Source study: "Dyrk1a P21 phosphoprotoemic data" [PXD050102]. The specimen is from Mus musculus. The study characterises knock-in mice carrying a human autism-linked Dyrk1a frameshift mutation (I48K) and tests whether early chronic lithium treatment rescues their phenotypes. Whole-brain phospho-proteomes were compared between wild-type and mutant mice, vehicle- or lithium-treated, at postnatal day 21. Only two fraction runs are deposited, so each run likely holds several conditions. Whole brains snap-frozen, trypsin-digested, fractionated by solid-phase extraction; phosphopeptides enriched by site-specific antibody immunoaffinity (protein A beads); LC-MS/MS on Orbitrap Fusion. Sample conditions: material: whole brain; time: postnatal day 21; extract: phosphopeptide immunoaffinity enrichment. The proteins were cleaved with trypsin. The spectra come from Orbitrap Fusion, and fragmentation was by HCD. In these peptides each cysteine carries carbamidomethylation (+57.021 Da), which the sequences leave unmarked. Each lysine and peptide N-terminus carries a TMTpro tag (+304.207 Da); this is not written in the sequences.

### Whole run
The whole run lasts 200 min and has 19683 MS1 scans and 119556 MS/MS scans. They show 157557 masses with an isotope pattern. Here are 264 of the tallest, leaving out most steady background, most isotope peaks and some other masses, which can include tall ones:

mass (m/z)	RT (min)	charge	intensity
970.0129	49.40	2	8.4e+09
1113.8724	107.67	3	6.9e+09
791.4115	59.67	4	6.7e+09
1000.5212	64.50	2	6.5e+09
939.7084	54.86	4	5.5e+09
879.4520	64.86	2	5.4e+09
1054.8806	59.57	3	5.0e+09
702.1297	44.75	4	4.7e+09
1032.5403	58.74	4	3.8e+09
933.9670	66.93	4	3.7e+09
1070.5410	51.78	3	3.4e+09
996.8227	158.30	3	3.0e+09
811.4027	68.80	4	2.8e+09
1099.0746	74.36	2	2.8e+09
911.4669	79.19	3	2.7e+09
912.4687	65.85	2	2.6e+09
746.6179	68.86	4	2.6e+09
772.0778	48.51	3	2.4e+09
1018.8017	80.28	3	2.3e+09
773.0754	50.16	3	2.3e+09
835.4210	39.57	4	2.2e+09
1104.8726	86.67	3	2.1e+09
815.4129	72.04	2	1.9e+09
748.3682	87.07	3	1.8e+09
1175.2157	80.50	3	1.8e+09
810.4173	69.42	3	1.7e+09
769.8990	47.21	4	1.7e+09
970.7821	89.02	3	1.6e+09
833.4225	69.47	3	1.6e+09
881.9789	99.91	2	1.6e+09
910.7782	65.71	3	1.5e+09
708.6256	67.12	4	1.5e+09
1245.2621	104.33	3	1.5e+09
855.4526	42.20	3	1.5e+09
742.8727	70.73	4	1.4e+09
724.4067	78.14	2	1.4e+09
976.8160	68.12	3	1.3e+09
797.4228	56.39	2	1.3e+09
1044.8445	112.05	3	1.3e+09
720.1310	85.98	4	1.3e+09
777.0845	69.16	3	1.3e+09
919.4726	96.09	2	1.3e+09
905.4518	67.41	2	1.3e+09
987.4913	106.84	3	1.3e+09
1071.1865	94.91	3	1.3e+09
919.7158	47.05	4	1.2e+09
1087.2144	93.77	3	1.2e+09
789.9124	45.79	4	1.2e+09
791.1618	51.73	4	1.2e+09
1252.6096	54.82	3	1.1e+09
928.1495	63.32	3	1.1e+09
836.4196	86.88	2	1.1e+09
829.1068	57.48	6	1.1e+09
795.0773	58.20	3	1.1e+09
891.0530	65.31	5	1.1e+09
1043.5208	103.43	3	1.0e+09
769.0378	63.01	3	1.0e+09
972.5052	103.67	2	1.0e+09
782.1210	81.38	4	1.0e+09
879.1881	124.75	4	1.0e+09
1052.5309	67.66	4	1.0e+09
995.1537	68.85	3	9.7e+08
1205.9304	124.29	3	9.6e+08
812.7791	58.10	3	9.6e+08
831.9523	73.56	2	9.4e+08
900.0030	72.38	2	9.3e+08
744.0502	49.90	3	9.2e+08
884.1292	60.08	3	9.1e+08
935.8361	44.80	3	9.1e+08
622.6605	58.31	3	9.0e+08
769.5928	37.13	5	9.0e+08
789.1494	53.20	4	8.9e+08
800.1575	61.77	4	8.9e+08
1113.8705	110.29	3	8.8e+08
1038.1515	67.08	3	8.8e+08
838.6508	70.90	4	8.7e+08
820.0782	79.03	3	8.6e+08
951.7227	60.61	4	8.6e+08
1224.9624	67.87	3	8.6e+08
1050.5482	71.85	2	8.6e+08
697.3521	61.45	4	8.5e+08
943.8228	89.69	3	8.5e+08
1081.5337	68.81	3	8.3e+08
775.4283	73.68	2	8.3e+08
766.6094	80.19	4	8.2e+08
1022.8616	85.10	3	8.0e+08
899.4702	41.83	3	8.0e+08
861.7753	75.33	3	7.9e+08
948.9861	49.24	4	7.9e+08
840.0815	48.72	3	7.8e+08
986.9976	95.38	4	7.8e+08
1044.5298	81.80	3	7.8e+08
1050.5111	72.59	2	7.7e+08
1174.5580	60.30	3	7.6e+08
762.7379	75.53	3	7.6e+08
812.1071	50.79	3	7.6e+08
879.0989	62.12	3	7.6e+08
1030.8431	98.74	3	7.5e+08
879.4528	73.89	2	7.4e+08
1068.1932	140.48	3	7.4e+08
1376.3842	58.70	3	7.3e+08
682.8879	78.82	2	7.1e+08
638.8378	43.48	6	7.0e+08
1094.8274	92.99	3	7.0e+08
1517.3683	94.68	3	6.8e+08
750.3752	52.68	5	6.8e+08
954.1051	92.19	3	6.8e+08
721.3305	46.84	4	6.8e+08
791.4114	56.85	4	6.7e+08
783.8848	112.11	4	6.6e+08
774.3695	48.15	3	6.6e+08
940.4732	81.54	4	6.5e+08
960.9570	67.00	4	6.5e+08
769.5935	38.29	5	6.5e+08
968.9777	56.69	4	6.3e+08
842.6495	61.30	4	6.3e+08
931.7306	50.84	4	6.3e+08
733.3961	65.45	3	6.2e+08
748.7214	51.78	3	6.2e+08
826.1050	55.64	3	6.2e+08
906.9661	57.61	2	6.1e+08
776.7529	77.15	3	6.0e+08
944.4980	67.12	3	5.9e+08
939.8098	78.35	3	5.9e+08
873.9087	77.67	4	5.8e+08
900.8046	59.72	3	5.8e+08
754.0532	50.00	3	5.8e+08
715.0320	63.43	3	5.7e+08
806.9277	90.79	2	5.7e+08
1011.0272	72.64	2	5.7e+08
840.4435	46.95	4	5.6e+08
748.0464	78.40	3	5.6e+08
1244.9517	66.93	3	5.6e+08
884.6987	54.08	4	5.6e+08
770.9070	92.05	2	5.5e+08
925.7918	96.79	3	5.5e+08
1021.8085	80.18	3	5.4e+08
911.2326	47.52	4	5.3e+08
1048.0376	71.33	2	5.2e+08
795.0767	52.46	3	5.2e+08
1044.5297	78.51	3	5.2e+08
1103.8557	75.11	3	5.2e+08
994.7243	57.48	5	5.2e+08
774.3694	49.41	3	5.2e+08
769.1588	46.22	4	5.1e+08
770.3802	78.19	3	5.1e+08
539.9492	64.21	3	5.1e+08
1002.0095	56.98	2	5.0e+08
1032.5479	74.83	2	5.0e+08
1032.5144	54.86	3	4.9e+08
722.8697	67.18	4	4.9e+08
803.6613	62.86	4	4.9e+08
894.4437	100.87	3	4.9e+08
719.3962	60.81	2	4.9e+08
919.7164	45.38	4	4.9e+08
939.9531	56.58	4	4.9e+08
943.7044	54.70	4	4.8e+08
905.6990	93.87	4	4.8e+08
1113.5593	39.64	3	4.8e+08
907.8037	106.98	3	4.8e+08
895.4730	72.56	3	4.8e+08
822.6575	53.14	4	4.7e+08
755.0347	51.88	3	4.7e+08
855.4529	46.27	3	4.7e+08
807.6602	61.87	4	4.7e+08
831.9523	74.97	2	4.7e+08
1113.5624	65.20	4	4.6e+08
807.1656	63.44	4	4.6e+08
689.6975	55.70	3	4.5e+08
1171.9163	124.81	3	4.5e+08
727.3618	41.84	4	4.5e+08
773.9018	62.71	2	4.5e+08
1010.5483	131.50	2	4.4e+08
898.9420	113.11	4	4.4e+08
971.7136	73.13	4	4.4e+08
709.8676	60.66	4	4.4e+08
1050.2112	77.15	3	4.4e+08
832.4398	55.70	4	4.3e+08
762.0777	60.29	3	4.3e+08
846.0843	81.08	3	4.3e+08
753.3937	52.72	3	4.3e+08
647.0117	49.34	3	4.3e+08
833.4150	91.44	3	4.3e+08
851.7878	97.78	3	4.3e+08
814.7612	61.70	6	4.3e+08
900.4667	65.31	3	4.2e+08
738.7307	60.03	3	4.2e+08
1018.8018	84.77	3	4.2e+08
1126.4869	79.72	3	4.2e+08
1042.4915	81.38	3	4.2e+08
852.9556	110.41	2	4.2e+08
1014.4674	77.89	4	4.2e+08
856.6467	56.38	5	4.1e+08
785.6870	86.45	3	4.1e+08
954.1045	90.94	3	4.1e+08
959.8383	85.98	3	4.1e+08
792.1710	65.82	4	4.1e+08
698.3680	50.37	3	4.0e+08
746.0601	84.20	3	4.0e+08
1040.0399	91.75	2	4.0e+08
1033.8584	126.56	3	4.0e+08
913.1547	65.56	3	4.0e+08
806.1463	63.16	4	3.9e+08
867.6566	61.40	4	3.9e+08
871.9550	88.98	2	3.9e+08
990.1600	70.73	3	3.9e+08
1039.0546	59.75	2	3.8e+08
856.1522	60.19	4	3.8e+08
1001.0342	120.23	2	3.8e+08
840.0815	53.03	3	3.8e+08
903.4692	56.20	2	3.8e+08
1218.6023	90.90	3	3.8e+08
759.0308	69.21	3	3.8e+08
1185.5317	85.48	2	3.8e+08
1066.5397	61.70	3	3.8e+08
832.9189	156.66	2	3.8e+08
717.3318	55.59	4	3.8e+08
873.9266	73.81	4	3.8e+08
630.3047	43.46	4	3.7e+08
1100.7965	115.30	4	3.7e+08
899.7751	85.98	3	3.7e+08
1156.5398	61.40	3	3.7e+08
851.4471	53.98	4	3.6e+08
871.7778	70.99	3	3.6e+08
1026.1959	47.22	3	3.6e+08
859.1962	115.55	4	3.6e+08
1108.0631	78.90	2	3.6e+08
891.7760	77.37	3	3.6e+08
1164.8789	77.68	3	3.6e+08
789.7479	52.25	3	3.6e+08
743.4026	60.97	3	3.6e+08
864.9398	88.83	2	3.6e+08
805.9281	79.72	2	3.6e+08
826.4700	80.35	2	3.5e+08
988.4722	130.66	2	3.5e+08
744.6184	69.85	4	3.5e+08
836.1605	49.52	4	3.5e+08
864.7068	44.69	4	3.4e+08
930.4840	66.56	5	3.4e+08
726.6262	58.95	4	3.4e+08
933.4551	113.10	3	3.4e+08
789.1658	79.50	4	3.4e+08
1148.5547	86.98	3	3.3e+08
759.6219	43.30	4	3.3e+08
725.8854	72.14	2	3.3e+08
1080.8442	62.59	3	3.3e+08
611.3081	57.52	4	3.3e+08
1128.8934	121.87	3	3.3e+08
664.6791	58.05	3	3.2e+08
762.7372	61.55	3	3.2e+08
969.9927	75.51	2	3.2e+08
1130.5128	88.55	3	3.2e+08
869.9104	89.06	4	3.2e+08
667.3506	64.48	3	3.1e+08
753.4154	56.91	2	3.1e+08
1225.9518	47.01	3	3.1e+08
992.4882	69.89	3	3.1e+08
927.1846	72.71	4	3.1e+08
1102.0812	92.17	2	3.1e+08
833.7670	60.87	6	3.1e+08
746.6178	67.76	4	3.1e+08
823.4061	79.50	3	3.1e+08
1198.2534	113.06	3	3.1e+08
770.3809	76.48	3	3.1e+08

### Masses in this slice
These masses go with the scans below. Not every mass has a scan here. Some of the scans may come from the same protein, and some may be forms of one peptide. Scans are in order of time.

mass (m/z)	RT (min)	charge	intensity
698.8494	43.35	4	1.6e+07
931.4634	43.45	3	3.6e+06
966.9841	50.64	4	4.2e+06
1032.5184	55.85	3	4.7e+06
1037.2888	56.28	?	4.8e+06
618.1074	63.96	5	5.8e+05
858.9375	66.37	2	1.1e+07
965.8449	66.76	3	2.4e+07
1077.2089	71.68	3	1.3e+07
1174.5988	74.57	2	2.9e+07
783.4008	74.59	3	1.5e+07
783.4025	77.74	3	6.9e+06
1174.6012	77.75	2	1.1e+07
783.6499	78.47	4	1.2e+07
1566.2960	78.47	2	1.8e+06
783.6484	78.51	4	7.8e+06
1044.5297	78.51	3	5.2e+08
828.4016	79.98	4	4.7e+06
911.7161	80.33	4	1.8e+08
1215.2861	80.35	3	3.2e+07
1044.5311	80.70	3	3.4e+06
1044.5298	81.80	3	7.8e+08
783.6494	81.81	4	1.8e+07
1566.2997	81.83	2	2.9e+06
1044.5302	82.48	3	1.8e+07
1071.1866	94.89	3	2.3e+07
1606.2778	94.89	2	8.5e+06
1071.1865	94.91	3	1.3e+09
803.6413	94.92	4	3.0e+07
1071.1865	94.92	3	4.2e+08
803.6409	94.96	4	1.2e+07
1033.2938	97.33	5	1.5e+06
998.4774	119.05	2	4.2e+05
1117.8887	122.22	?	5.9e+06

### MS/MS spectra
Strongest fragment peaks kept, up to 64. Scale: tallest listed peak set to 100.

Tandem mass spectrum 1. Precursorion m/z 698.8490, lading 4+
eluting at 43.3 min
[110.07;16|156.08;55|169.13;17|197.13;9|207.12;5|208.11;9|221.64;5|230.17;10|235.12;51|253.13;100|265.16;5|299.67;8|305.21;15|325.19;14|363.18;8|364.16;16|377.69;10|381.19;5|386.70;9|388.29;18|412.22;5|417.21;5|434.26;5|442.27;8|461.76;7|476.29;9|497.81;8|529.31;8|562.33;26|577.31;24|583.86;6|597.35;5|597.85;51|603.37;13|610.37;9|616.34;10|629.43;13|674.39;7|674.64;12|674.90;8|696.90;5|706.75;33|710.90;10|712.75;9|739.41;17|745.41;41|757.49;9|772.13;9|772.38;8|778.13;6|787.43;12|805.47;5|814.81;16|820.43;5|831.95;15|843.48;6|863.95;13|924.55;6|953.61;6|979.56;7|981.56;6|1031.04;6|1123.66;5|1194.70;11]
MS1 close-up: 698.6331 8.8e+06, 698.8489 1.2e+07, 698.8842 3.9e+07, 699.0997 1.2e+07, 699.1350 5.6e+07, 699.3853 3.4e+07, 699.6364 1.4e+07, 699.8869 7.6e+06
Peptide: HSSSS(+79.97)PVSGTM(+15.99)DKPVDLSTR
Posterior probability: 55%
Also possible: HSSS(+79.97)SPVSGTM(+15.99)DKPVDLSTR 20%; HSS(+79.97)SSPVSGTM(+15.99)DKPVDLSTR 15%
Protein: E3 SUMO-protein ligase RanBP2 (Ranbp2, Q9ERU9)
Assigned peaks, assuming the first:
- 110.07: H immonium
- 221.64: b1 2+
- 265.16: b2 2+
- 299.67: b3-H2O 2+
- 305.21: cleaved tag
- 386.70: b5-H3PO4 2+
- 442.27: b1
- 476.29: y4
- 529.31: b2
- 610.37: y8 2+
- 616.34: b3
- 787.43: y7
- 820.43: y12 2+
- 831.95: y13-CH4SO 2+
- 863.95: y13 2+

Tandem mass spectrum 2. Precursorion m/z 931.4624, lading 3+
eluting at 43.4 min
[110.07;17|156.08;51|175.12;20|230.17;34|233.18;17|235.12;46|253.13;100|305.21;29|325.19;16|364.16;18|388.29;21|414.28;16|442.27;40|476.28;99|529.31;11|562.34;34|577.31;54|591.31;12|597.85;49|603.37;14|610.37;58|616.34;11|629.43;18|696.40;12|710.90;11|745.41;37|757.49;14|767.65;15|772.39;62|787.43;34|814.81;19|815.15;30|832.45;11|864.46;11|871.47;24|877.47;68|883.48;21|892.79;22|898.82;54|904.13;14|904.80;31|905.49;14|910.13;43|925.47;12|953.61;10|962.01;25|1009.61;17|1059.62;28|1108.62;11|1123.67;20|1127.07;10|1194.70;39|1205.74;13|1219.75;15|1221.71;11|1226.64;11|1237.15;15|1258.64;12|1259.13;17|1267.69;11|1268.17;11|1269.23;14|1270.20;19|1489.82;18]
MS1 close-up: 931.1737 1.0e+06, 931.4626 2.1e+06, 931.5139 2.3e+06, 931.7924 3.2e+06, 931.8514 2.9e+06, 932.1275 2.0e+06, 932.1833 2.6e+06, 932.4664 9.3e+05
Peptide: HSSSS(+79.97)PVSGTM(+15.99)DKPVDLSTR
Posterior probability: 75%
Also possible: HSSS(+79.97)SPVSGTM(+15.99)DKPVDLSTR 20%
Protein: E3 SUMO-protein ligase RanBP2 (Ranbp2, Q9ERU9)
Assigned peaks, assuming the first:
- 110.07: H immonium
- 175.12: y1
- 305.21: cleaved tag
- 414.28: a1
- 442.27: b1
- 476.28: y4
- 529.31: b2
- 591.31: y5
- 610.37: y8 2+
- 616.34: b3
- 629.43: KPV internal
- 772.39: b5-H3PO4
- 787.43: y7
- 910.13: precursor-CH4SO 3+
- 925.47: precursor-H2O 3+
- 962.01: y15 2+
- 1127.07: y19-H3PO4 2+

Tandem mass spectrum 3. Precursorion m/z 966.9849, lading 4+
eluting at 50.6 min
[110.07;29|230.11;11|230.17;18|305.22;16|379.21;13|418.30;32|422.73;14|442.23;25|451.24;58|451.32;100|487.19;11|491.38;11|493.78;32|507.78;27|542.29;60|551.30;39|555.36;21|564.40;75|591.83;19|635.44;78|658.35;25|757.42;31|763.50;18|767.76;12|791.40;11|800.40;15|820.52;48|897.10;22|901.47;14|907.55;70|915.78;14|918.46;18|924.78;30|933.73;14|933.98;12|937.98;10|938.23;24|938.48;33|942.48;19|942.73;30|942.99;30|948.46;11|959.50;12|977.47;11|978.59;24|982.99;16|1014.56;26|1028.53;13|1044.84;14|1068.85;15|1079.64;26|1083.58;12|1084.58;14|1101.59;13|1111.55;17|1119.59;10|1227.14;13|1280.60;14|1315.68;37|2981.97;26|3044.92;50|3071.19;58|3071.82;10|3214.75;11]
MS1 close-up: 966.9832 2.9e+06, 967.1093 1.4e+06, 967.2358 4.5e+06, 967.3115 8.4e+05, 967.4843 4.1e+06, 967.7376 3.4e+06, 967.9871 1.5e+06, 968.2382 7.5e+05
Peptide: LHSDSGISVDSQS(+79.97)LHDQQTHTQTASGQALK
Posterior probability: 65%
Also possible: LHSDSGISVDS(+79.97)QSLHDQQTHTQTASGQALK 35%
Protein: Tumor necrosis factor receptor superfamily member 16 (Ngfr, Q9Z0W1)
Assigned peaks, assuming the first:
- 110.07: H immonium
- 230.11: QT internal
- 305.22: cleaved tag
- 379.21: b4 2+
- 418.30: b1
- 422.73: b5 2+
- 442.23: b6-H2O 2+
- 451.24: b6 2+
- 451.32: y1
- 507.78: b7 2+
- 542.29: b8-H2O 2+
- 551.30: b8 2+
- 555.36: b2
- 564.40: y2
- 591.83: b9-H2O 2+
- 635.44: y3
- 658.35: b10 2+
- 757.42: b4
- 763.50: y4
- 800.40: b13-H3PO4 2+
- 820.52: y5
- 901.47: b6
- 907.55: y6
- 942.48: precursor-H3PO4 4+
- 942.73: precursor-H3PO4 4+ 13C
- 942.99: precursor-H3PO4 4+ 13C2
- 959.50: y15 2+
- 978.59: y7
- 982.99: b16-H3PO4 2+
- 1014.56: b7
- 1079.64: y8
- 1083.58: b8-H2O
- 1084.58: y17 2+
- 1101.59: b8
- 1315.68: b10

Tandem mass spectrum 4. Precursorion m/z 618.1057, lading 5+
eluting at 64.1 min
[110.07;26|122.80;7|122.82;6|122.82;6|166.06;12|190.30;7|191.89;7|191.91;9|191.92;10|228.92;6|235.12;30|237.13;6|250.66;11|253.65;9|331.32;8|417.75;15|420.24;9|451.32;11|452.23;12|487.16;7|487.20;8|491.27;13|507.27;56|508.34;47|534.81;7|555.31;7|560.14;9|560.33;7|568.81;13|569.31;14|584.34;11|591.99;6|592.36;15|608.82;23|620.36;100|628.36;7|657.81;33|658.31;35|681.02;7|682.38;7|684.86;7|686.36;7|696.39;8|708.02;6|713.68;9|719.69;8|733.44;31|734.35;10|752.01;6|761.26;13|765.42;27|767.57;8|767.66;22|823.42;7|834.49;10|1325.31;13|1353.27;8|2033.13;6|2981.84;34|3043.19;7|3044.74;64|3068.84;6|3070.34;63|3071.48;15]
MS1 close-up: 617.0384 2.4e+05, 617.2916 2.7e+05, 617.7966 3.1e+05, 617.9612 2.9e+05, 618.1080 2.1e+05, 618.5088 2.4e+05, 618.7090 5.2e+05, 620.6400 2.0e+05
Peptide: DSLITPHVSHLST(+79.97)PRES(+79.97)PCGK
Posterior probability: 90%
Also possible: DSLITPHVSHLS(+79.97)TPRES(+79.97)PCGK 10%
Protein: E3 SUMO-protein ligase RanBP2 (Ranbp2, Q9ERU9)
Assigned peaks, assuming the first:
- 110.07: H immonium
- 235.12: PH internal
- 237.13: HV internal
- 420.24: b1
- 451.32: y1
- 507.27: b2
- 508.34: y2
- 534.81: b7 2+
- 584.34: b8 2+
- 592.36: a3
- 608.82: y8-H3PO4 2+
- 620.36: b3
- 657.81: y8 2+
- 658.31: y8 2+ 13C
- 696.39: b10 2+
- 733.44: b4
- 765.42: y4
- 834.49: b5

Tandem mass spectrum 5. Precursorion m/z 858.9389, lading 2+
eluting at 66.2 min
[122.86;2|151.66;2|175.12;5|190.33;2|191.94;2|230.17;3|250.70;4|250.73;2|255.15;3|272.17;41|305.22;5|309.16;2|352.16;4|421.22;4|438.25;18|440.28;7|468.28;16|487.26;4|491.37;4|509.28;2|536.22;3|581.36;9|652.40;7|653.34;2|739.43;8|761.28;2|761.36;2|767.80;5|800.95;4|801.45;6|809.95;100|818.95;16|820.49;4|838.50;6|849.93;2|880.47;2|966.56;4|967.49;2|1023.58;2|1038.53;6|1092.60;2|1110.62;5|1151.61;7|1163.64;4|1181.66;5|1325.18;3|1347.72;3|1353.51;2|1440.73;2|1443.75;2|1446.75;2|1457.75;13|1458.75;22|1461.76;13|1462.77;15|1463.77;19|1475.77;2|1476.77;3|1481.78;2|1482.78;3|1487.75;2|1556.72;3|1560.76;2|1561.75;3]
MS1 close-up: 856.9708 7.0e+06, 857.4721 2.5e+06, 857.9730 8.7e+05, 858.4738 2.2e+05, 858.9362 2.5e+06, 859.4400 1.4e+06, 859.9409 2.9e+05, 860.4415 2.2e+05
Peptide: YIASVQGSAPS(+79.97)PR
Posterior probability: 99%
Protein: E3 SUMO-protein ligase RanBP2 (Ranbp2, Q9ERU9)
Assigned peaks:
- 175.12: y1
- 255.15: y2-NH3
- 272.17: y2
- 305.22: cleaved tag
- 438.25: y4-H3PO4
- 440.28: a1
- 468.28: b1
- 509.28: y5-H3PO4
- 536.22: y4
- 581.36: b2
- 652.40: b3
- 653.34: y7-H3PO4
- 739.43: b4
- 809.95: precursor-H3PO4 2+
- 820.49: b5-H2O
- 838.50: b5
- 849.93: precursor-H2O 2+
- 880.47: y9-H3PO4
- 966.56: b6
- 967.49: y10-H3PO4
- 1023.58: b7
- 1038.53: y11-H3PO4
- 1092.60: b8-H2O
- 1110.62: b8
- 1151.61: y12-H3PO4
- 1163.64: b9-H2O
- 1181.66: b9
- 1347.72: b11-H3PO4

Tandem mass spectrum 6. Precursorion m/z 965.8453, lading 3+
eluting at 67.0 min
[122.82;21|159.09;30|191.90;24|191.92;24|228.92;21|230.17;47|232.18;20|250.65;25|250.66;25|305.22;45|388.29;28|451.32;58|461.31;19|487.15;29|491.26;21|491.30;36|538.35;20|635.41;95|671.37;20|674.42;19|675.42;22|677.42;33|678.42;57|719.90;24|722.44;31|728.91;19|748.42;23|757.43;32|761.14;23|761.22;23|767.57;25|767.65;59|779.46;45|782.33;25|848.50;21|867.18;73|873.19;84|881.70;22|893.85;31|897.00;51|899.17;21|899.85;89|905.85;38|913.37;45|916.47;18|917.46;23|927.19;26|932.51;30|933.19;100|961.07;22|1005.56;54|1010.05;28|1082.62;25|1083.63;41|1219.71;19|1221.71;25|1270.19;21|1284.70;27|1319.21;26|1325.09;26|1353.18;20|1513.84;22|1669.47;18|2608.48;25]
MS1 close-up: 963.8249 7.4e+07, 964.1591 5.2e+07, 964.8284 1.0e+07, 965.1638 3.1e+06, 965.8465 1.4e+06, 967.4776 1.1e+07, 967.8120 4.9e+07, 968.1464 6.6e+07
Peptide: DKTESVTSGPLS(+79.97)PEGSPSK
Posterior probability: 98%
Protein: Beta-adducin (Add2, Q9QYB8)
Assigned peaks:
- 305.22: cleaved tag
- 451.32: y1
- 538.35: y2
- 635.41: y3
- 671.37: y11-H3PO4 2+
- 719.90: b8-H2O 2+
- 722.44: y4
- 728.91: b8 2+
- 748.42: b9-H2O 2+
- 757.43: b9 2+
- 779.46: y5
- 897.00: b12-H3PO4 2+
- 933.19: precursor-H3PO4 3+
- 1005.56: y7
- 1010.05: b14-H3PO4 2+
- 1513.84: b9

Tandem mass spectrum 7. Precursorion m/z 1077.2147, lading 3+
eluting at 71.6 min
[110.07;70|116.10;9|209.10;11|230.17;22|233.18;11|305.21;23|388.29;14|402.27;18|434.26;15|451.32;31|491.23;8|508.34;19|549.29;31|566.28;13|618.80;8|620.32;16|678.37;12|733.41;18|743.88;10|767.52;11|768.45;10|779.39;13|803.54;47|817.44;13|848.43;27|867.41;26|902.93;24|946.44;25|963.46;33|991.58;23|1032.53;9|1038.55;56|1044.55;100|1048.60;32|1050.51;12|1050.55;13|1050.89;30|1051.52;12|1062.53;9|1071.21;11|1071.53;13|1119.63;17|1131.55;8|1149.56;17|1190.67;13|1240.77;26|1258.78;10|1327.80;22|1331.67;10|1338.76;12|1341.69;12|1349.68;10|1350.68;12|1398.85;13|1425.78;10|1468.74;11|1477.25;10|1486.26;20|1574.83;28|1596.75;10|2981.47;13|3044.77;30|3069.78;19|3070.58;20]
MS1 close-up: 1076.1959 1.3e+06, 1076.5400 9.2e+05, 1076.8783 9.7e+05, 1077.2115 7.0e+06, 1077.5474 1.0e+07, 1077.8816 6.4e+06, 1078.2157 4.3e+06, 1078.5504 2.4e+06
Peptide: EDALDDSVSSSSVHASPLASS(+79.97)PVRK
Posterior probability: 95%
Protein: E3 SUMO-protein ligase RanBP2 (Ranbp2, Q9ERU9)
Assigned peaks:
- 110.07: H immonium
- 209.10: HA internal
- 305.21: cleaved tag
- 402.27: y4 2+
- 434.26: b1
- 451.32: y1
- 549.29: b2
- 620.32: b3
- 733.41: b4
- 768.45: y12-H3PO4 2+
- 803.54: y4
- 817.44: y12 2+
- 848.43: b5
- 867.41: b14 2+
- 902.93: b15 2+
- 946.44: b16 2+
- 963.46: b6
- 1032.53: y17-NH3 2+
- 1044.55: precursor-H3PO4 3+
- 1051.52: b18 2+
- 1071.21: precursor-H2O 3+
- 1071.53: precursor-NH3 3+
- 1131.55: b8-H2O
- 1149.56: b8
- 1240.77: y9-H3PO4
- 1327.80: y10-H3PO4
- 1338.76: y9
- 1398.85: y11-H3PO4
- 1425.78: y10
- 1596.75: b13

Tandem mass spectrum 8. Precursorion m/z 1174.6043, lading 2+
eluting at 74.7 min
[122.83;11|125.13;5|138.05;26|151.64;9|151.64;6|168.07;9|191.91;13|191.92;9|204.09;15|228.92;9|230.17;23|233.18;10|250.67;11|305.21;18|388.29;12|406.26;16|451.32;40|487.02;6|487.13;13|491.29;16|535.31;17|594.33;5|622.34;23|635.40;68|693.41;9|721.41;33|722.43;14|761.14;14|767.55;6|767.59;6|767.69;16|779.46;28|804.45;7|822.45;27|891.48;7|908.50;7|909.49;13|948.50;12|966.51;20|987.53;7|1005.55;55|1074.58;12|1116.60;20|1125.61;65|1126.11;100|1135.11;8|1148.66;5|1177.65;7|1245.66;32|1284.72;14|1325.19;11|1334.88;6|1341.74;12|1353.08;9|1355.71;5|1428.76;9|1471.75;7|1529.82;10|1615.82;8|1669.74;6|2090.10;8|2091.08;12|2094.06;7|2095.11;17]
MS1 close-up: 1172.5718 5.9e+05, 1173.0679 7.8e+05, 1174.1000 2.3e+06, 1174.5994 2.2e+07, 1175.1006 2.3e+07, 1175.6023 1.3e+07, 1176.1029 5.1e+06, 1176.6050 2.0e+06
Against scan 6, the neutral mass is about 547.32 Da lighter. Recurring here: that scan's y1, y3, y5 and y7. Shifted by that mass: that scan's b9 to 966.51 (b7 here).
Peptide: TESVTSGPLS(+79.97)PEGSPSK
Posterior probability: 99%
Protein: Beta-adducin (Add2, Q9QYB8)
Assigned peaks:
- 305.21: cleaved tag
- 406.26: b1
- 451.32: y1
- 535.31: b2
- 622.34: b3
- 635.40: y3
- 693.41: a4
- 721.41: b4
- 779.46: y5
- 804.45: b5-H2O
- 822.45: b5
- 891.48: b6-H2O
- 908.50: y6
- 909.49: b6
- 948.50: b7-H2O
- 966.51: b7
- 1005.55: y7
- 1074.58: y8-H3PO4
- 1125.61: precursor-H3PO4 2+
- 1126.11: precursor-H3PO4 2+ 13C
- 1245.66: b10-H3PO4
- 1284.72: y10-H3PO4
- 1341.74: y11-H3PO4
- 1428.76: y12-H3PO4
- 1471.75: b12-H3PO4
- 1529.82: y13-H3PO4
- 1615.82: b14-H3PO4

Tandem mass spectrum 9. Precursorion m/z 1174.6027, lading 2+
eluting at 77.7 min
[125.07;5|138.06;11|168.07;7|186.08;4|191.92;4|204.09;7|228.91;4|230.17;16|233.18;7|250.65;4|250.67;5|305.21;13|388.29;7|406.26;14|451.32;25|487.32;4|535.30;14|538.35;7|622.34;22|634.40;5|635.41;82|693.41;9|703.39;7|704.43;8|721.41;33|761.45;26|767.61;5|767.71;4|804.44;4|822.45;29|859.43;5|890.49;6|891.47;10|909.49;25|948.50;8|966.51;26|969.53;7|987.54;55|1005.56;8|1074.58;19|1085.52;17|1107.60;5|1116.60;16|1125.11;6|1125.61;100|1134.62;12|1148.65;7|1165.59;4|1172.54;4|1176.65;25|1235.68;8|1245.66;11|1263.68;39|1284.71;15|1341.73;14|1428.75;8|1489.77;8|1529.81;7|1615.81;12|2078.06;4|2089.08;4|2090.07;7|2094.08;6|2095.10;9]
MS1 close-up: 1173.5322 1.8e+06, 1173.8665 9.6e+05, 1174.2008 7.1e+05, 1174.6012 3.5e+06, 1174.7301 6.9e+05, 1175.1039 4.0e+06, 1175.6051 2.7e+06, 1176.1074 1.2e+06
The same precursor as scan 8, but 3 min later. A modification may sit on another residue here, which would move the fragments between the two sites. Shared peaks include scan 8's b2, b3, b4, b5, b6, b7, y1 and y3.
Peptide: TESVTSGPLSPEGS(+79.97)PSK
Posterior probability: 99%
Protein: Beta-adducin (Add2, Q9QYB8)
Assigned peaks:
- 305.21: cleaved tag
- 406.26: b1
- 451.32: y1
- 535.30: b2
- 538.35: y2
- 622.34: b3
- 635.41: y3
- 693.41: a4
- 703.39: b4-H2O
- 704.43: y4-H3PO4
- 721.41: b4
- 761.45: y5-H3PO4
- 804.44: b5-H2O
- 822.45: b5
- 859.43: y5
- 890.49: y6-H3PO4
- 891.47: b6-H2O
- 909.49: b6
- 948.50: b7-H2O
- 966.51: b7
- 987.54: y7-H3PO4
- 1074.58: y8-H3PO4
- 1085.52: y7
- 1125.61: precursor-H3PO4 2+
- 1148.65: a9
- 1165.59: precursor-H2O 2+
- 1172.54: y8
- 1176.65: b9
- 1235.68: a10
- 1245.66: b10-H2O
- 1263.68: b10
- 1284.71: y10-H3PO4
- 1341.73: y11-H3PO4
- 1428.75: y12-H3PO4
- 1489.77: b12
- 1529.81: y13-H3PO4
- 1615.81: b14-H3PO4

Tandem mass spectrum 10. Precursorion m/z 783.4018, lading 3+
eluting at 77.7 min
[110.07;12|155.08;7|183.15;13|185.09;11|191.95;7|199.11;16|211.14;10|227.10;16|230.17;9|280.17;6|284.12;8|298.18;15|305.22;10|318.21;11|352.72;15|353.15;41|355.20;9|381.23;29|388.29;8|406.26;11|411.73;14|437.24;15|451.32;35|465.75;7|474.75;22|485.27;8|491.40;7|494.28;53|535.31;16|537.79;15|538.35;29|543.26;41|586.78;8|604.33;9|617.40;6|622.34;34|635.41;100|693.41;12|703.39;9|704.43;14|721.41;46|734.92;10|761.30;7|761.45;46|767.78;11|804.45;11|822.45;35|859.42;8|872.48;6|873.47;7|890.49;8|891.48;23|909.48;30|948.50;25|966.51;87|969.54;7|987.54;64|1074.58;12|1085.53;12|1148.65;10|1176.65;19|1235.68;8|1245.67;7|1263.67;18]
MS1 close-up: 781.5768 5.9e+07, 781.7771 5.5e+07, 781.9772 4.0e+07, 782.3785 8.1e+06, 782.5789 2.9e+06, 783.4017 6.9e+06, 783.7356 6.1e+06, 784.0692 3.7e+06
Same neutral mass as scan 9, in a different charge state and at about the same time. Recurring here: that scan's b7, b9, b10, y1, y2, y3, y5 and y7.
Peptide: TESVTSGPLSPEGS(+79.97)PSK
Posterior probability: 99%
Protein: Beta-adducin (Add2, Q9QYB8)
Assigned peaks:
- 155.08: GP internal
- 183.15: PL-CO internal
- 185.09: SP internal
- 199.11: PE-CO internal
- 211.14: PL internal
- 227.10: PE internal
- 280.17: PLS-H2O internal
- 284.12: PEG internal
- 298.18: PLS internal
- 305.22: cleaved tag
- 318.21: y3 2+
- 352.72: y4-H3PO4 2+
- 355.20: SGPL internal
- 381.23: y5-H3PO4 2+
- 406.26: b1
- 451.32: y1
- 494.28: y7-H3PO4 2+
- 535.31: b2
- 537.79: y8-H3PO4 2+
- 538.35: y2
- 543.26: y7 2+
- 586.78: y8 2+
- 604.33: b3-H2O
- 617.40: y3-H2O
- 622.34: b3
- 635.41: y3
- 693.41: a4
- 703.39: b4-H2O
- 704.43: y4-H3PO4
- 721.41: b4
- 761.45: y5-H3PO4
- 804.45: b5-H2O
- 822.45: b5
- 859.42: y5
- 890.49: y6-H3PO4
- 891.48: b6-H2O
- 909.48: b6
- 948.50: b7-H2O
- 966.51: b7
- 987.54: y7-H3PO4
- 1074.58: y8-H3PO4
- 1085.53: y7
- 1148.65: a9
- 1176.65: b9
- 1235.68: a10
- 1245.67: b10-H2O
- 1263.67: b10

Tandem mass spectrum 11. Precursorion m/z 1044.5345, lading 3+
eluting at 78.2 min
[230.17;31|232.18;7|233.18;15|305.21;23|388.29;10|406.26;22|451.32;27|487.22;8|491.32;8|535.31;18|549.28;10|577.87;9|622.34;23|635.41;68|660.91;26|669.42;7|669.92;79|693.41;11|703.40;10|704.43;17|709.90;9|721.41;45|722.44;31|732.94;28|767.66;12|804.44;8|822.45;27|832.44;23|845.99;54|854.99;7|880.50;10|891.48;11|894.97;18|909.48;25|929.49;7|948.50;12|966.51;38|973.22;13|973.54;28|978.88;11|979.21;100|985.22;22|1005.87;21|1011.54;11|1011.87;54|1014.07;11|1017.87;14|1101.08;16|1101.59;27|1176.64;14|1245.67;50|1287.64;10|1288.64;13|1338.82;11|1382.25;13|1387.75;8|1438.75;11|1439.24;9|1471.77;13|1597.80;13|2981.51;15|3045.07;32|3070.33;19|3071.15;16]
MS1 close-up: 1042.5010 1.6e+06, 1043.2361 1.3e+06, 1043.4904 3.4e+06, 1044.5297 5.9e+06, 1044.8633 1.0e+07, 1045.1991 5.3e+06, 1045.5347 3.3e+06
Compared with scan 8, the neutral mass is about 783.39 Da heavier. Recurring here: scan 8's b2, b3, b4, b5, b6, b7, y1 and y3.
Peptide: TESVTSGPLS(+79.97)PEGS(+79.97)PSKSPSK
Posterior probability: 95%
Also possible: TESVTSGPLS(+79.97)PEGSPS(+79.97)KSPSK 5%
Protein: Beta-adducin (Add2, Q9QYB8)
Assigned peaks, assuming the first:
- 305.21: cleaved tag
- 406.26: b1
- 451.32: y1
- 535.31: b2
- 577.87: y5 2+
- 622.34: b3
- 635.41: y3
- 660.91: y7-H2O 2+
- 669.92: y7 2+
- 693.41: a4
- 703.40: b4-H2O
- 704.43: y4-H2O
- 721.41: b4
- 722.44: y4
- 732.94: y9-H3PO4 2+
- 804.44: b5-H2O
- 822.45: b5
- 845.99: y11-H3PO4 2+
- 891.48: b6-H2O
- 894.97: y11 2+
- 909.48: b6
- 929.49: y12-H3PO4 2+
- 948.50: b7-H2O
- 966.51: b7
- 1011.87: precursor-H3PO4 3+
- 1176.64: b9
- 1245.67: b10-H3PO4
- 1338.82: y7
- 1471.77: b12-H3PO4

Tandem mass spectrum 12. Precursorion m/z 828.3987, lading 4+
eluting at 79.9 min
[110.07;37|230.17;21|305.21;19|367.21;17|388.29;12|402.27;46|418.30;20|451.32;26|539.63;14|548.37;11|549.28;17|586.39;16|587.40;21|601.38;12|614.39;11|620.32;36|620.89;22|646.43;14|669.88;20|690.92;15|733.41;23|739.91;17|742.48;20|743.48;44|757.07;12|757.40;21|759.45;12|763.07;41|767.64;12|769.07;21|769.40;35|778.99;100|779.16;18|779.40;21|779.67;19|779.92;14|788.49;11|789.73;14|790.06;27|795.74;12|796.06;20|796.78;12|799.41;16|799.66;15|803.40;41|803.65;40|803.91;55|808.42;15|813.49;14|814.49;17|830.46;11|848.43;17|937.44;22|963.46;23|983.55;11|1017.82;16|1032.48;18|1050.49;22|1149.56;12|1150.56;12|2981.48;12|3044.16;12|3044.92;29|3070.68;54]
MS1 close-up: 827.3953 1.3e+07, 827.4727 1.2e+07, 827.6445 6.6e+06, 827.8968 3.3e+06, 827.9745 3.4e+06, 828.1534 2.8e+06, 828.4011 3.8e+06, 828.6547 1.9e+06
Peptide: EDALDDSVSSSSVHAS(+79.97)PLASS(+79.97)PVRK selected as M+1
Posterior probability: 75%
Also possible: EDALDDSVSSSSVHAS(+79.97)PLAS(+79.97)SPVRK selected as M+1 20%
Protein: E3 SUMO-protein ligase RanBP2 (Ranbp2, Q9ERU9)
Assigned peaks, assuming the first:
- 110.07: H immonium
- 305.21: cleaved tag
- 402.27: y4 2+
- 451.32: y1
- 549.28: b2
- 620.32: b3
- 620.89: y9-H3PO4 2+
- 669.88: y9 2+
- 733.41: b4
- 739.91: y11-H3PO4 2+
- 803.65: precursor-H3PO4 4+
- 803.91: precursor-H3PO4 4+ 13C
- 848.43: b5
- 937.44: b16-H3PO4 2+
- 963.46: b6
- 1032.48: b7-H2O
- 1050.49: b7
- 1149.56: b8
- 1150.56: b8 13C

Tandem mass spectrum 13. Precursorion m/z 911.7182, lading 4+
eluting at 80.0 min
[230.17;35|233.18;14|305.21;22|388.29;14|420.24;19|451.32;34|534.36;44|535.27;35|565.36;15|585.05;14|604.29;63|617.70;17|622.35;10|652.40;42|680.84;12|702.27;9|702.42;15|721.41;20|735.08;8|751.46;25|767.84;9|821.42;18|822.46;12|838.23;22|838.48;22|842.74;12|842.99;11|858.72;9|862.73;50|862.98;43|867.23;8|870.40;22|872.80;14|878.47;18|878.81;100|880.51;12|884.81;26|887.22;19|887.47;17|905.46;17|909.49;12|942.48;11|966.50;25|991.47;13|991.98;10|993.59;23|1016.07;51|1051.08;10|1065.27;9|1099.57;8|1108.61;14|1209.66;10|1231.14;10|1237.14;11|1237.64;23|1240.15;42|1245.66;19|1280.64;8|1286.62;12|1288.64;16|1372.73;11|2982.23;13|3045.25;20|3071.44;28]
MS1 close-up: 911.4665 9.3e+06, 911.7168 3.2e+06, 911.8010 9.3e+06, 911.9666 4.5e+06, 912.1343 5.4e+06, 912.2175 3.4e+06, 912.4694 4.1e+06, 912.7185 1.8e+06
Compared with scan 11, the neutral mass is about 512.26 Da heavier. Recurring here: scan 11's b4, b5, b6, b7 and y1.
Peptide: TESVTSGPLS(+79.97)PEGS(+79.97)PSKS(+79.97)PSKK
Posterior probability: 50%
Also possible: TESVTSGPLS(+79.97)PEGSPS(+79.97)KS(+79.97)PSKK 15%; TESVTSGPLS(+79.97)PEGS(+79.97)PS(+79.97)KSPSKK 15%
Protein: Beta-adducin (Add2, Q9QYB8), if the peptide is right
Assigned peaks, assuming the first:
- 305.21: cleaved tag
- 451.32: y1
- 534.36: y4 2+
- 617.70: y8 3+
- 721.41: b4
- 822.46: b5
- 887.22: precursor-H3PO4 4+
- 887.47: precursor-H3PO4 4+ 13C
- 909.49: b6
- 966.50: b7
- 1245.66: b10-H3PO4

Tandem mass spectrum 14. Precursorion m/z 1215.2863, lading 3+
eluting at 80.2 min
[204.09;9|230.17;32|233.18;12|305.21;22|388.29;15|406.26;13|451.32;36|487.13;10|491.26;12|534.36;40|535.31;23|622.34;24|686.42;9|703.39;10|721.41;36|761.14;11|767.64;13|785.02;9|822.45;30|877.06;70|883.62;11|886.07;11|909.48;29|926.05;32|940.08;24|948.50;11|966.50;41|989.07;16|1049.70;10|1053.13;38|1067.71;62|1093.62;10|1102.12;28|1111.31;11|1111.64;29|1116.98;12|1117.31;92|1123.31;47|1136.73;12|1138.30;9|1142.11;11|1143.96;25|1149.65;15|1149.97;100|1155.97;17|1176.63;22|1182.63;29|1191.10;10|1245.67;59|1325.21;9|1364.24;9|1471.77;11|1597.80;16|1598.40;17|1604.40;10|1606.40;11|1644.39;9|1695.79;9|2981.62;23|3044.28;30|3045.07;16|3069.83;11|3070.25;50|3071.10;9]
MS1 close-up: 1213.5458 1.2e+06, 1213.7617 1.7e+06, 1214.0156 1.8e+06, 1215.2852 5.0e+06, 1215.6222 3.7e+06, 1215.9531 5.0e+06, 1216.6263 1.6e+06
Relative to scan 11, this peptide measures about 512.26 Da heavier. The peaks in common include that scan's b2, b3, b4, b5, b6, b7, b9 and y1. Shifted by that mass, divided by the ion's charge: scan 11's y7 2+ to 926.05 (y8 2+ here).
Peptide: TESVTSGPLS(+79.97)PEGS(+79.97)PSKS(+79.97)PSKK
Posterior probability: 99%
Protein: Beta-adducin (Add2, Q9QYB8)
Assigned peaks:
- 305.21: cleaved tag
- 406.26: b1
- 451.32: y1
- 534.36: y4 2+
- 535.31: b2
- 622.34: b3
- 703.39: b4-H2O
- 721.41: b4
- 785.02: y6-H3PO4 2+
- 822.45: b5
- 877.06: y8-H3PO4 2+
- 883.62: y2
- 909.48: b6
- 926.05: y8 2+
- 948.50: b7-H2O
- 966.50: b7
- 989.07: y10-H3PO4 2+
- 1049.70: y4-H2O
- 1067.71: y4
- 1102.12: y12-H3PO4 2+
- 1136.73: y5-H3PO4
- 1142.11: y12-H2O 2+
- 1176.63: b9
- 1182.63: precursor-H3PO4 3+
- 1245.67: b10-H3PO4
- 1471.77: b12-H3PO4
- 1695.79: b14-H3PO4

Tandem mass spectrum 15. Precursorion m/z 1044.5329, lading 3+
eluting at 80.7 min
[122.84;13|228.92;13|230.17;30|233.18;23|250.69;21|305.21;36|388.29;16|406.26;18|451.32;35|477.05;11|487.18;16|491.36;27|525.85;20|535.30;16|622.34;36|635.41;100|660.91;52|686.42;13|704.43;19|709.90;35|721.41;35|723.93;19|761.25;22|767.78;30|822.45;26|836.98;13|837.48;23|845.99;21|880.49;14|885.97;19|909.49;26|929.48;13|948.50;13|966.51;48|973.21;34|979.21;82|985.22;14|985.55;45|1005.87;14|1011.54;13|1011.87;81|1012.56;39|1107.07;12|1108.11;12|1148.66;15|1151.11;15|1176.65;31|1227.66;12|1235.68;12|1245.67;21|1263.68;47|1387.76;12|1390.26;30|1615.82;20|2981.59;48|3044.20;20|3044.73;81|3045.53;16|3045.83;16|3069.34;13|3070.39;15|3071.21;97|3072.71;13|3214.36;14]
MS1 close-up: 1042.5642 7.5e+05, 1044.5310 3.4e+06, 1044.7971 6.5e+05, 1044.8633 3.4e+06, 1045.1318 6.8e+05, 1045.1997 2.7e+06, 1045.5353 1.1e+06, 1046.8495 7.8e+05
The same precursor as scan 11, but 3 min later. A modification may sit on another residue here, which would move the fragments between the two sites. The peaks in common include scan 11's b3, b4, b5, b6, b7, b9, y1 and y3.
Peptide: TESVTSGPLSPEGS(+79.97)PSKS(+79.97)PSK
Posterior probability: 90%
Also possible: TESVTSGPLSPEGS(+79.97)PS(+79.97)KSPSK 5%
Protein: Beta-adducin (Add2, Q9QYB8)
Assigned peaks, assuming the first:
- 305.21: cleaved tag
- 406.26: b1
- 451.32: y1
- 535.30: b2
- 622.34: b3
- 635.41: y3
- 660.91: y7-H3PO4 2+
- 704.43: y4-H3PO4
- 709.90: y7 2+
- 721.41: b4
- 822.45: b5
- 885.97: y11-H3PO4 2+
- 909.49: b6
- 929.48: y12-H3PO4 2+
- 948.50: b7-H2O
- 966.51: b7
- 1011.87: precursor-H3PO4 3+
- 1148.66: a9
- 1176.65: b9
- 1235.68: a10
- 1245.67: b10-H2O
- 1263.68: b10
- 1615.82: b14-H3PO4

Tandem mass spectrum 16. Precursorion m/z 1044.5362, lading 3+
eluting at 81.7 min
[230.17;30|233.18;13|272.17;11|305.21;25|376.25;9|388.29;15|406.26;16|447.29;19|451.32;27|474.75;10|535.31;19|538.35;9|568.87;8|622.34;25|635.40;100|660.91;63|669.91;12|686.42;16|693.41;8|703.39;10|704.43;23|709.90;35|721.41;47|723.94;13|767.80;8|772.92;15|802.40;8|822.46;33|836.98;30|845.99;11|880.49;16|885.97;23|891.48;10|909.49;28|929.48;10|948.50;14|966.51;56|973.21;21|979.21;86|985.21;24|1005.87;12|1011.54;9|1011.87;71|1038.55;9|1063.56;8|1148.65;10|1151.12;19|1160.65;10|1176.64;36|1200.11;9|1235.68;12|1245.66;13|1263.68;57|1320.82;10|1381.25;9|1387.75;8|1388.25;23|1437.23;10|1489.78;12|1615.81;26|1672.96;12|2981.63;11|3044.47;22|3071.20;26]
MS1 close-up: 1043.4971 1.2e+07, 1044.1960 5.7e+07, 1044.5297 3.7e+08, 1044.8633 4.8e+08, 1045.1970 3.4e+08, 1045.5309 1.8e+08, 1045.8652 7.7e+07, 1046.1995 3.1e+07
Same precursor as scan 11, but 4 min later. A modification may sit on another residue here, which would move the fragments between the two sites. Recurring here: that scan's b3, b4, b5, b6, b7, b9, y1 and y3.
Peptide: TESVTSGPLSPEGS(+79.97)PSKS(+79.97)PSK
Posterior probability: 99%
Protein: Beta-adducin (Add2, Q9QYB8)
Assigned peaks:
- 305.21: cleaved tag
- 406.26: b1
- 451.32: y1
- 535.31: b2
- 538.35: y2
- 568.87: y5-H3PO4 2+
- 622.34: b3
- 635.40: y3
- 660.91: y7-H3PO4 2+
- 693.41: a4
- 703.39: b4-H2O
- 704.43: y4-H3PO4
- 709.90: y7 2+
- 721.41: b4
- 772.92: y9-H3PO4 2+
- 802.40: y4
- 822.46: b5
- 885.97: y11-H3PO4 2+
- 891.48: b6-H2O
- 909.49: b6
- 929.48: y12-H3PO4 2+
- 948.50: b7-H2O
- 966.51: b7
- 1011.87: precursor-H3PO4 3+
- 1063.56: b8
- 1148.65: a9
- 1176.64: b9
- 1200.11: b18-H3PO4 2+
- 1235.68: a10
- 1245.66: b10-H2O
- 1263.68: b10
- 1320.82: y7-H3PO4
- 1489.78: b12
- 1615.81: b14-H3PO4

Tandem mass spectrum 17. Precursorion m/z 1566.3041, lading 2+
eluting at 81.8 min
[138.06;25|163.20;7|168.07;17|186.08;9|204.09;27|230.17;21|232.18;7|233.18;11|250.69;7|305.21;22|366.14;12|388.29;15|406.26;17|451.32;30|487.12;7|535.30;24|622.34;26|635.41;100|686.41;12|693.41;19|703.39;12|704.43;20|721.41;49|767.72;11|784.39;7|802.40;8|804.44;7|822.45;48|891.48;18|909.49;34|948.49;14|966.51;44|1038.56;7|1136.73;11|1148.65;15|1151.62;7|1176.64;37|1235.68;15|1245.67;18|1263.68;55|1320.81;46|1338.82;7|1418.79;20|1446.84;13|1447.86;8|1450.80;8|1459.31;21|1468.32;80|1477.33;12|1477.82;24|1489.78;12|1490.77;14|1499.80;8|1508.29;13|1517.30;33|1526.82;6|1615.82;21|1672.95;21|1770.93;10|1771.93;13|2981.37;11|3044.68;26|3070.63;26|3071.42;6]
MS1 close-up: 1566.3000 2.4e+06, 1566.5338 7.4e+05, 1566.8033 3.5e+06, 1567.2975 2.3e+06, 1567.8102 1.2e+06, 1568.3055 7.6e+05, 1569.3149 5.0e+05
The same neutral mass as scan 16, at another charge and at about the same time. Shared peaks include that scan's b6, b7, b9, b10, b12, y1, y3 and y4.
Peptide: TESVTSGPLSPEGS(+79.97)PSKS(+79.97)PSK
Posterior probability: 99%
Protein: Beta-adducin (Add2, Q9QYB8)
Assigned peaks:
- 305.21: cleaved tag
- 406.26: b1
- 451.32: y1
- 535.30: b2
- 622.34: b3
- 635.41: y3
- 693.41: a4
- 703.39: b4-H2O
- 704.43: y4-H3PO4
- 721.41: b4
- 784.39: y4-H2O
- 802.40: y4
- 804.44: b5-H2O
- 822.45: b5
- 891.48: b6-H2O
- 909.49: b6
- 948.49: b7-H2O
- 966.51: b7
- 1136.73: y5-H3PO4
- 1148.65: a9
- 1176.64: b9
- 1235.68: a10
- 1245.67: b10-H2O
- 1263.68: b10
- 1320.81: y7-H3PO4
- 1418.79: y7
- 1489.78: b12
- 1490.77: b12 13C
- 1517.30: precursor-H3PO4 2+
- 1615.82: b14-H3PO4
- 1770.93: y11-H3PO4
- 1771.93: y11-H3PO4 13C

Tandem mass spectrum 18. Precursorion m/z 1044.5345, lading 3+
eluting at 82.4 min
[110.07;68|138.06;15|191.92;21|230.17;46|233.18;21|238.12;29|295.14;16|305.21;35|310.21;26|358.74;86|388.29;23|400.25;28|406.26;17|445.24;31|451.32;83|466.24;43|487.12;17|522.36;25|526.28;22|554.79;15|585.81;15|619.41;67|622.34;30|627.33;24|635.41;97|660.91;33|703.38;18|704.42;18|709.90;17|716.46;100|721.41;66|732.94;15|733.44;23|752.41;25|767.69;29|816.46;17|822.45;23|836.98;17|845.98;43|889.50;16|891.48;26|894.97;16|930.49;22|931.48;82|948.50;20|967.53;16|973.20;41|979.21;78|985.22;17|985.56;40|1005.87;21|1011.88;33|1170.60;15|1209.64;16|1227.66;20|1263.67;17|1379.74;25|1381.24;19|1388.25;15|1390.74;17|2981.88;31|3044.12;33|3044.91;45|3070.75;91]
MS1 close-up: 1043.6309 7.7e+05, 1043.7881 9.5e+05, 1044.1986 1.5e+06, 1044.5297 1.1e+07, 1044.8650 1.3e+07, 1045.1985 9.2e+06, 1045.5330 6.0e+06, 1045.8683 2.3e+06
Same precursor as scan 11, but 4 min later. A modification may sit on another residue here, which would move the fragments between the two sites. Recurring here: that scan's b1, b3, b4, b5, y1, y3 and y11 2+.
Peptide: TESVTS(+79.97)GPLSPEGSPSKS(+79.97)PSK
Posterior probability: 90%
Protein: Beta-adducin (Add2, Q9QYB8)
Assigned peaks:
- 305.21: cleaved tag
- 406.26: b1
- 451.32: y1
- 622.34: b3
- 635.41: y3
- 660.91: y7-H3PO4 2+
- 704.42: y4-H3PO4
- 709.90: y7 2+
- 721.41: b4
- 732.94: y9-H3PO4 2+
- 733.44: y9-H3PO4 2+ 13C
- 822.45: b5
- 845.98: y11-H3PO4 2+
- 889.50: y12-H3PO4 2+
- 891.48: b6-H3PO4
- 894.97: y11 2+
- 948.50: b7-H3PO4
- 1011.88: precursor-H3PO4 3+

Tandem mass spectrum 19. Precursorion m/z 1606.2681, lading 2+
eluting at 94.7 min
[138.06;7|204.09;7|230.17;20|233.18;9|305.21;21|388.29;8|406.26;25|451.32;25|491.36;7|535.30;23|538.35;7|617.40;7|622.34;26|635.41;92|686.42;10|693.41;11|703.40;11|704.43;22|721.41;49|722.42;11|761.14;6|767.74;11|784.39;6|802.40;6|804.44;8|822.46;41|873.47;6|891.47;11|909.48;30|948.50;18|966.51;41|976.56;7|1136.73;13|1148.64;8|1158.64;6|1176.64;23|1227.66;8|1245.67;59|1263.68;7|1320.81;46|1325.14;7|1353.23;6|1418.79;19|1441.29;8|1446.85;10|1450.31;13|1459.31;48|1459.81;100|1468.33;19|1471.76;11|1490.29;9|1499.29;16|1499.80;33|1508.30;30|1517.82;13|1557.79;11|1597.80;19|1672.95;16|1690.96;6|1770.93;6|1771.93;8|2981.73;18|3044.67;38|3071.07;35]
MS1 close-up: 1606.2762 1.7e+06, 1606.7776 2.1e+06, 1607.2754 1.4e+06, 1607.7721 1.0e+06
Against scan 17, the neutral mass is about 79.93 Da heavier. The peaks in common include scan 17's b5, b6, b7, b9, y1, y3, y4 and y7.
Peptide: TESVTSGPLS(+79.97)PEGS(+79.97)PSKS(+79.97)PSK
Posterior probability: 99%
Protein: Beta-adducin (Add2, Q9QYB8)
Assigned peaks:
- 305.21: cleaved tag
- 406.26: b1
- 451.32: y1
- 535.30: b2
- 538.35: y2
- 617.40: y3-H2O
- 622.34: b3
- 635.41: y3
- 693.41: a4
- 703.40: b4-H2O
- 704.43: y4-H3PO4
- 721.41: b4
- 784.39: y4-H2O
- 802.40: y4
- 804.44: b5-H2O
- 822.46: b5
- 891.47: b6-H2O
- 909.48: b6
- 948.50: b7-H2O
- 966.51: b7
- 1136.73: y5-H3PO4
- 1158.64: b9-H2O
- 1176.64: b9
- 1245.67: b10-H3PO4
- 1320.81: y7-H3PO4
- 1418.79: y7
- 1471.76: b12-H3PO4
- 1770.93: y11-H3PO4
- 1771.93: y11-H3PO4 13C

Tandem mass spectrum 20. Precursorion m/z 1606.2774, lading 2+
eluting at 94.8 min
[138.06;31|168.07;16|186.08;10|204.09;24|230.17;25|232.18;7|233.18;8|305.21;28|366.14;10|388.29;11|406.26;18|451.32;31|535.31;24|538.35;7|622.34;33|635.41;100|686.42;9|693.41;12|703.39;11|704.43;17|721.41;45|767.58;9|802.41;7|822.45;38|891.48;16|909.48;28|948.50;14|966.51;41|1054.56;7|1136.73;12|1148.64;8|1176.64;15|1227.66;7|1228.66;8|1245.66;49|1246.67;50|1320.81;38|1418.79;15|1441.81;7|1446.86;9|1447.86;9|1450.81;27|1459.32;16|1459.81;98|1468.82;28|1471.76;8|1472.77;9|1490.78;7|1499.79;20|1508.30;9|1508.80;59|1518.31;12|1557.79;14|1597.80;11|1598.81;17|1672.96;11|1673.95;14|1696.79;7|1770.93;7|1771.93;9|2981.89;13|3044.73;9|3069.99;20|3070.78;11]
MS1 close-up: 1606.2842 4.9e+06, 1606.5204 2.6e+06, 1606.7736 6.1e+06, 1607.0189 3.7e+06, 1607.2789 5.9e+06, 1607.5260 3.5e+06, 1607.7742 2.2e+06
The same precursor as scan 19 and at about the same time. Shared peaks include that scan's b6, b7, b9, y1, y2, y3, y4 and y7.
Peptide: TESVTSGPLS(+79.97)PEGS(+79.97)PSKS(+79.97)PSK
Posterior probability: 99%
Protein: Beta-adducin (Add2, Q9QYB8)
Assigned peaks:
- 305.21: cleaved tag
- 406.26: b1
- 451.32: y1
- 535.31: b2
- 538.35: y2
- 622.34: b3
- 635.41: y3
- 693.41: a4
- 703.39: b4-H2O
- 704.43: y4-H3PO4
- 721.41: b4
- 802.41: y4
- 822.45: b5
- 891.48: b6-H2O
- 909.48: b6
- 948.50: b7-H2O
- 966.51: b7
- 1136.73: y5-H3PO4
- 1176.64: b9
- 1245.66: b10-H3PO4
- 1246.67: b10-H3PO4 13C
- 1320.81: y7-H3PO4
- 1418.79: y7
- 1471.76: b12-H3PO4
- 1472.77: b12-H3PO4 13C
- 1770.93: y11-H3PO4
- 1771.93: y11-H3PO4 13C

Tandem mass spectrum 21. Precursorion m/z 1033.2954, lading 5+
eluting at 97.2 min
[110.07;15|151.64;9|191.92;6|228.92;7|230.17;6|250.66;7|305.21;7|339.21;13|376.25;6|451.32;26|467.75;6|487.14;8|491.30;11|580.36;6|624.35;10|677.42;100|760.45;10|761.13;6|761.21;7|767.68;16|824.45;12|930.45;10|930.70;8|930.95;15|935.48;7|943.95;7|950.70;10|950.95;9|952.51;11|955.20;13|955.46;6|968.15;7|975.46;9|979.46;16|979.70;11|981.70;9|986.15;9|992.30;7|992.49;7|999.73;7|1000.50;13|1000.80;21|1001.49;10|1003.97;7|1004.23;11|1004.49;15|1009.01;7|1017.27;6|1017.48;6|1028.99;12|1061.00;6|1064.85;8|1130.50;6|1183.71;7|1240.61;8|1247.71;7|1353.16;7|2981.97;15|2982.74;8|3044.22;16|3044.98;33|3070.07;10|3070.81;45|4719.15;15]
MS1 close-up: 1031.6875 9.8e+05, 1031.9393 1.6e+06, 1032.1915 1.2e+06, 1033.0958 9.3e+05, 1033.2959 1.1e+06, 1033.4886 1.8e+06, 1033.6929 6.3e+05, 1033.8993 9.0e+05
Peptide: ANTS(+79.97)S(+79.97)DLEKDDDAYKTEDSDDIHFEPVVQM(+15.99)PEK selected as M+1
Posterior probability: 15%
Also possible: ANT(+79.97)SS(+79.97)DLEKDDDAYKTEDSDDIHFEPVVQM(+15.99)PEK selected as M+1 15%; ANT(+79.97)S(+79.97)SDLEKDDDAYKTEDSDDIHFEPVVQM(+15.99)PEK selected as M+1 10%; ANTSS(+79.97)DLEKDDDAYKTEDS(+79.97)DDIHFEPVVQM(+15.99)PEK selected as M+1 5%
Protein: E3 SUMO-protein ligase RanBP2 (Ranbp2, Q9ERU9), if the peptide is right
Assigned peaks, assuming the first:
- 110.07: H immonium
- 305.21: cleaved tag
- 339.21: y3 2+
- 376.25: b1
- 451.32: y1
- 467.75: y5-H2O 2+
- 580.36: y2
- 624.35: y8 2+
- 677.42: y3
- 760.45: y4-CH4SO
- 824.45: y4
- 935.48: y5-NH3
- 952.51: y5
- 1183.71: y8-CH4SO
- 1247.71: y8

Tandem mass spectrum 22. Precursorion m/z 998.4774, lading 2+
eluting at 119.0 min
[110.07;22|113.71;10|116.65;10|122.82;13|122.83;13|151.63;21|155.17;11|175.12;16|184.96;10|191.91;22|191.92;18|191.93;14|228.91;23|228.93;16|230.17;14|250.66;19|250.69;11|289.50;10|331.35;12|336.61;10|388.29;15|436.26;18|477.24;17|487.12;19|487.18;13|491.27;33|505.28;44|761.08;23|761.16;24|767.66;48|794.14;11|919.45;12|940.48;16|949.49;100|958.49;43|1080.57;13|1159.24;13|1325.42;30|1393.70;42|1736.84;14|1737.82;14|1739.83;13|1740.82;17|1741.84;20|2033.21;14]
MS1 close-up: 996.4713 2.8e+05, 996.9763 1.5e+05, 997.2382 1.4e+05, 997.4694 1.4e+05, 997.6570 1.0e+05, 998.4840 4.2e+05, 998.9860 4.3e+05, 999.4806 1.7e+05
Peptide: MS(+79.97)PSETLFLESTNR
Posterior probability: 90%
Protein: Ras-related GTP-binding protein D (Rragd, Q7TT45)
Assigned peaks:
- 175.12: y1
- 436.26: b1
- 477.24: y4
- 505.28: b2-H3PO4
- 919.45: b6-H3PO4
- 949.49: precursor-H3PO4 2+
- 1080.57: y9
- 1393.70: y12

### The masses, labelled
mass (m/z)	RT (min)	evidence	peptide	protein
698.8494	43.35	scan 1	HSSSS(+79.97)PVSGTM(+15.99)DKPVDLSTR (site uncertain)	Ranbp2
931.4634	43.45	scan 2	HSSSS(+79.97)PVSGTM(+15.99)DKPVDLSTR (site uncertain)	Ranbp2
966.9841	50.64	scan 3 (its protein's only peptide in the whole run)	LHSDSGISVDSQS(+79.97)LHDQQTHTQTASGQALK (site uncertain)	Ngfr (rests on one peptide)
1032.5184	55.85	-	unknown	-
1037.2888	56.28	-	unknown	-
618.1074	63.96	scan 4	DSLITPHVSHLST(+79.97)PRES(+79.97)PCGK (site uncertain)	Ranbp2
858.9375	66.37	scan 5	YIASVQGSAPS(+79.97)PR	Ranbp2
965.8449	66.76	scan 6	DKTESVTSGPLS(+79.97)PEGSPSK	Add2
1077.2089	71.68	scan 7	EDALDDSVSSSSVHASPLASS(+79.97)PVRK	Ranbp2
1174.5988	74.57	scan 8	TESVTSGPLS(+79.97)PEGSPSK	Add2
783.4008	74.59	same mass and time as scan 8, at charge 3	TESVTSGPLS(+79.97)PEGSPSK	Add2
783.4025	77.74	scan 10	TESVTSGPLSPEGS(+79.97)PSK	Add2
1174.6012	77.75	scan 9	TESVTSGPLSPEGS(+79.97)PSK	Add2
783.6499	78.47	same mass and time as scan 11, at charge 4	TESVTSGPLS(+79.97)PEGS(+79.97)PSKSPSK (site uncertain)	Add2
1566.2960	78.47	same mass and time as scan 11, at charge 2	TESVTSGPLS(+79.97)PEGS(+79.97)PSKSPSK (site uncertain)	Add2
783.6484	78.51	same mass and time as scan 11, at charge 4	TESVTSGPLS(+79.97)PEGS(+79.97)PSKSPSK (site uncertain)	Add2
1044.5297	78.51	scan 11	TESVTSGPLS(+79.97)PEGS(+79.97)PSKSPSK (site uncertain)	Add2
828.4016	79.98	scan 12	EDALDDSVSSSSVHAS(+79.97)PLASS(+79.97)PVRK selected as M+1 (site uncertain)	Ranbp2
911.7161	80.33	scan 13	TESVTSGPLS(+79.97)PEGS(+79.97)PSKS(+79.97)PSKK (uncertain)	Add2, if the peptide is right
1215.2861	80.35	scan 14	TESVTSGPLS(+79.97)PEGS(+79.97)PSKS(+79.97)PSKK	Add2
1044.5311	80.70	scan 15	TESVTSGPLSPEGS(+79.97)PSKS(+79.97)PSK (site uncertain)	Add2
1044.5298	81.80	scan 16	TESVTSGPLSPEGS(+79.97)PSKS(+79.97)PSK	Add2
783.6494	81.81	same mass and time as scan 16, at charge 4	TESVTSGPLSPEGS(+79.97)PSKS(+79.97)PSK	Add2
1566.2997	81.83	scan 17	TESVTSGPLSPEGS(+79.97)PSKS(+79.97)PSK	Add2
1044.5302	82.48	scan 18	TESVTS(+79.97)GPLSPEGSPSKS(+79.97)PSK	Add2
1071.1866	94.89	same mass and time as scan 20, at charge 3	TESVTSGPLS(+79.97)PEGS(+79.97)PSKS(+79.97)PSK	Add2
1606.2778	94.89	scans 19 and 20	TESVTSGPLS(+79.97)PEGS(+79.97)PSKS(+79.97)PSK	Add2
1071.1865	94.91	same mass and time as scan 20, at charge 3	TESVTSGPLS(+79.97)PEGS(+79.97)PSKS(+79.97)PSK	Add2
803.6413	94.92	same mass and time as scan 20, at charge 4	TESVTSGPLS(+79.97)PEGS(+79.97)PSKS(+79.97)PSK	Add2
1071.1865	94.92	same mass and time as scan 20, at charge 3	TESVTSGPLS(+79.97)PEGS(+79.97)PSKS(+79.97)PSK	Add2
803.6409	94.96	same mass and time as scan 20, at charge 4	TESVTSGPLS(+79.97)PEGS(+79.97)PSKS(+79.97)PSK	Add2
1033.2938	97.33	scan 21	ANTS(+79.97)S(+79.97)DLEKDDDAYKTEDSDDIHFEPVVQM(+15.99)PEK selected as M+1 (only a guess)	Ranbp2, if the peptide is right
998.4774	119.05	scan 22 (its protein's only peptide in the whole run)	MS(+79.97)PSETLFLESTNR	Rragd (rests on one peptide)
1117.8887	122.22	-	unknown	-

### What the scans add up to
- Scans 1, 2, 4, 5, 7 and 12: 4 peptides of E3 SUMO-protein ligase RanBP2 (Ranbp2, Q9ERU9). These scans cover residues 11-23, 2068-2092, 2283-2303 and 2637-2656 of its 3053 residues. Scan 21 may belong here too.
- Scans 6, 8, 9, 10, 11, 14, 15, 16, 17, 18, 19 and 20: 4 peptides of Beta-adducin (Add2, Q9QYB8). These scans cover residues 681-704 of its 725 residues. Scan 13 may belong here too.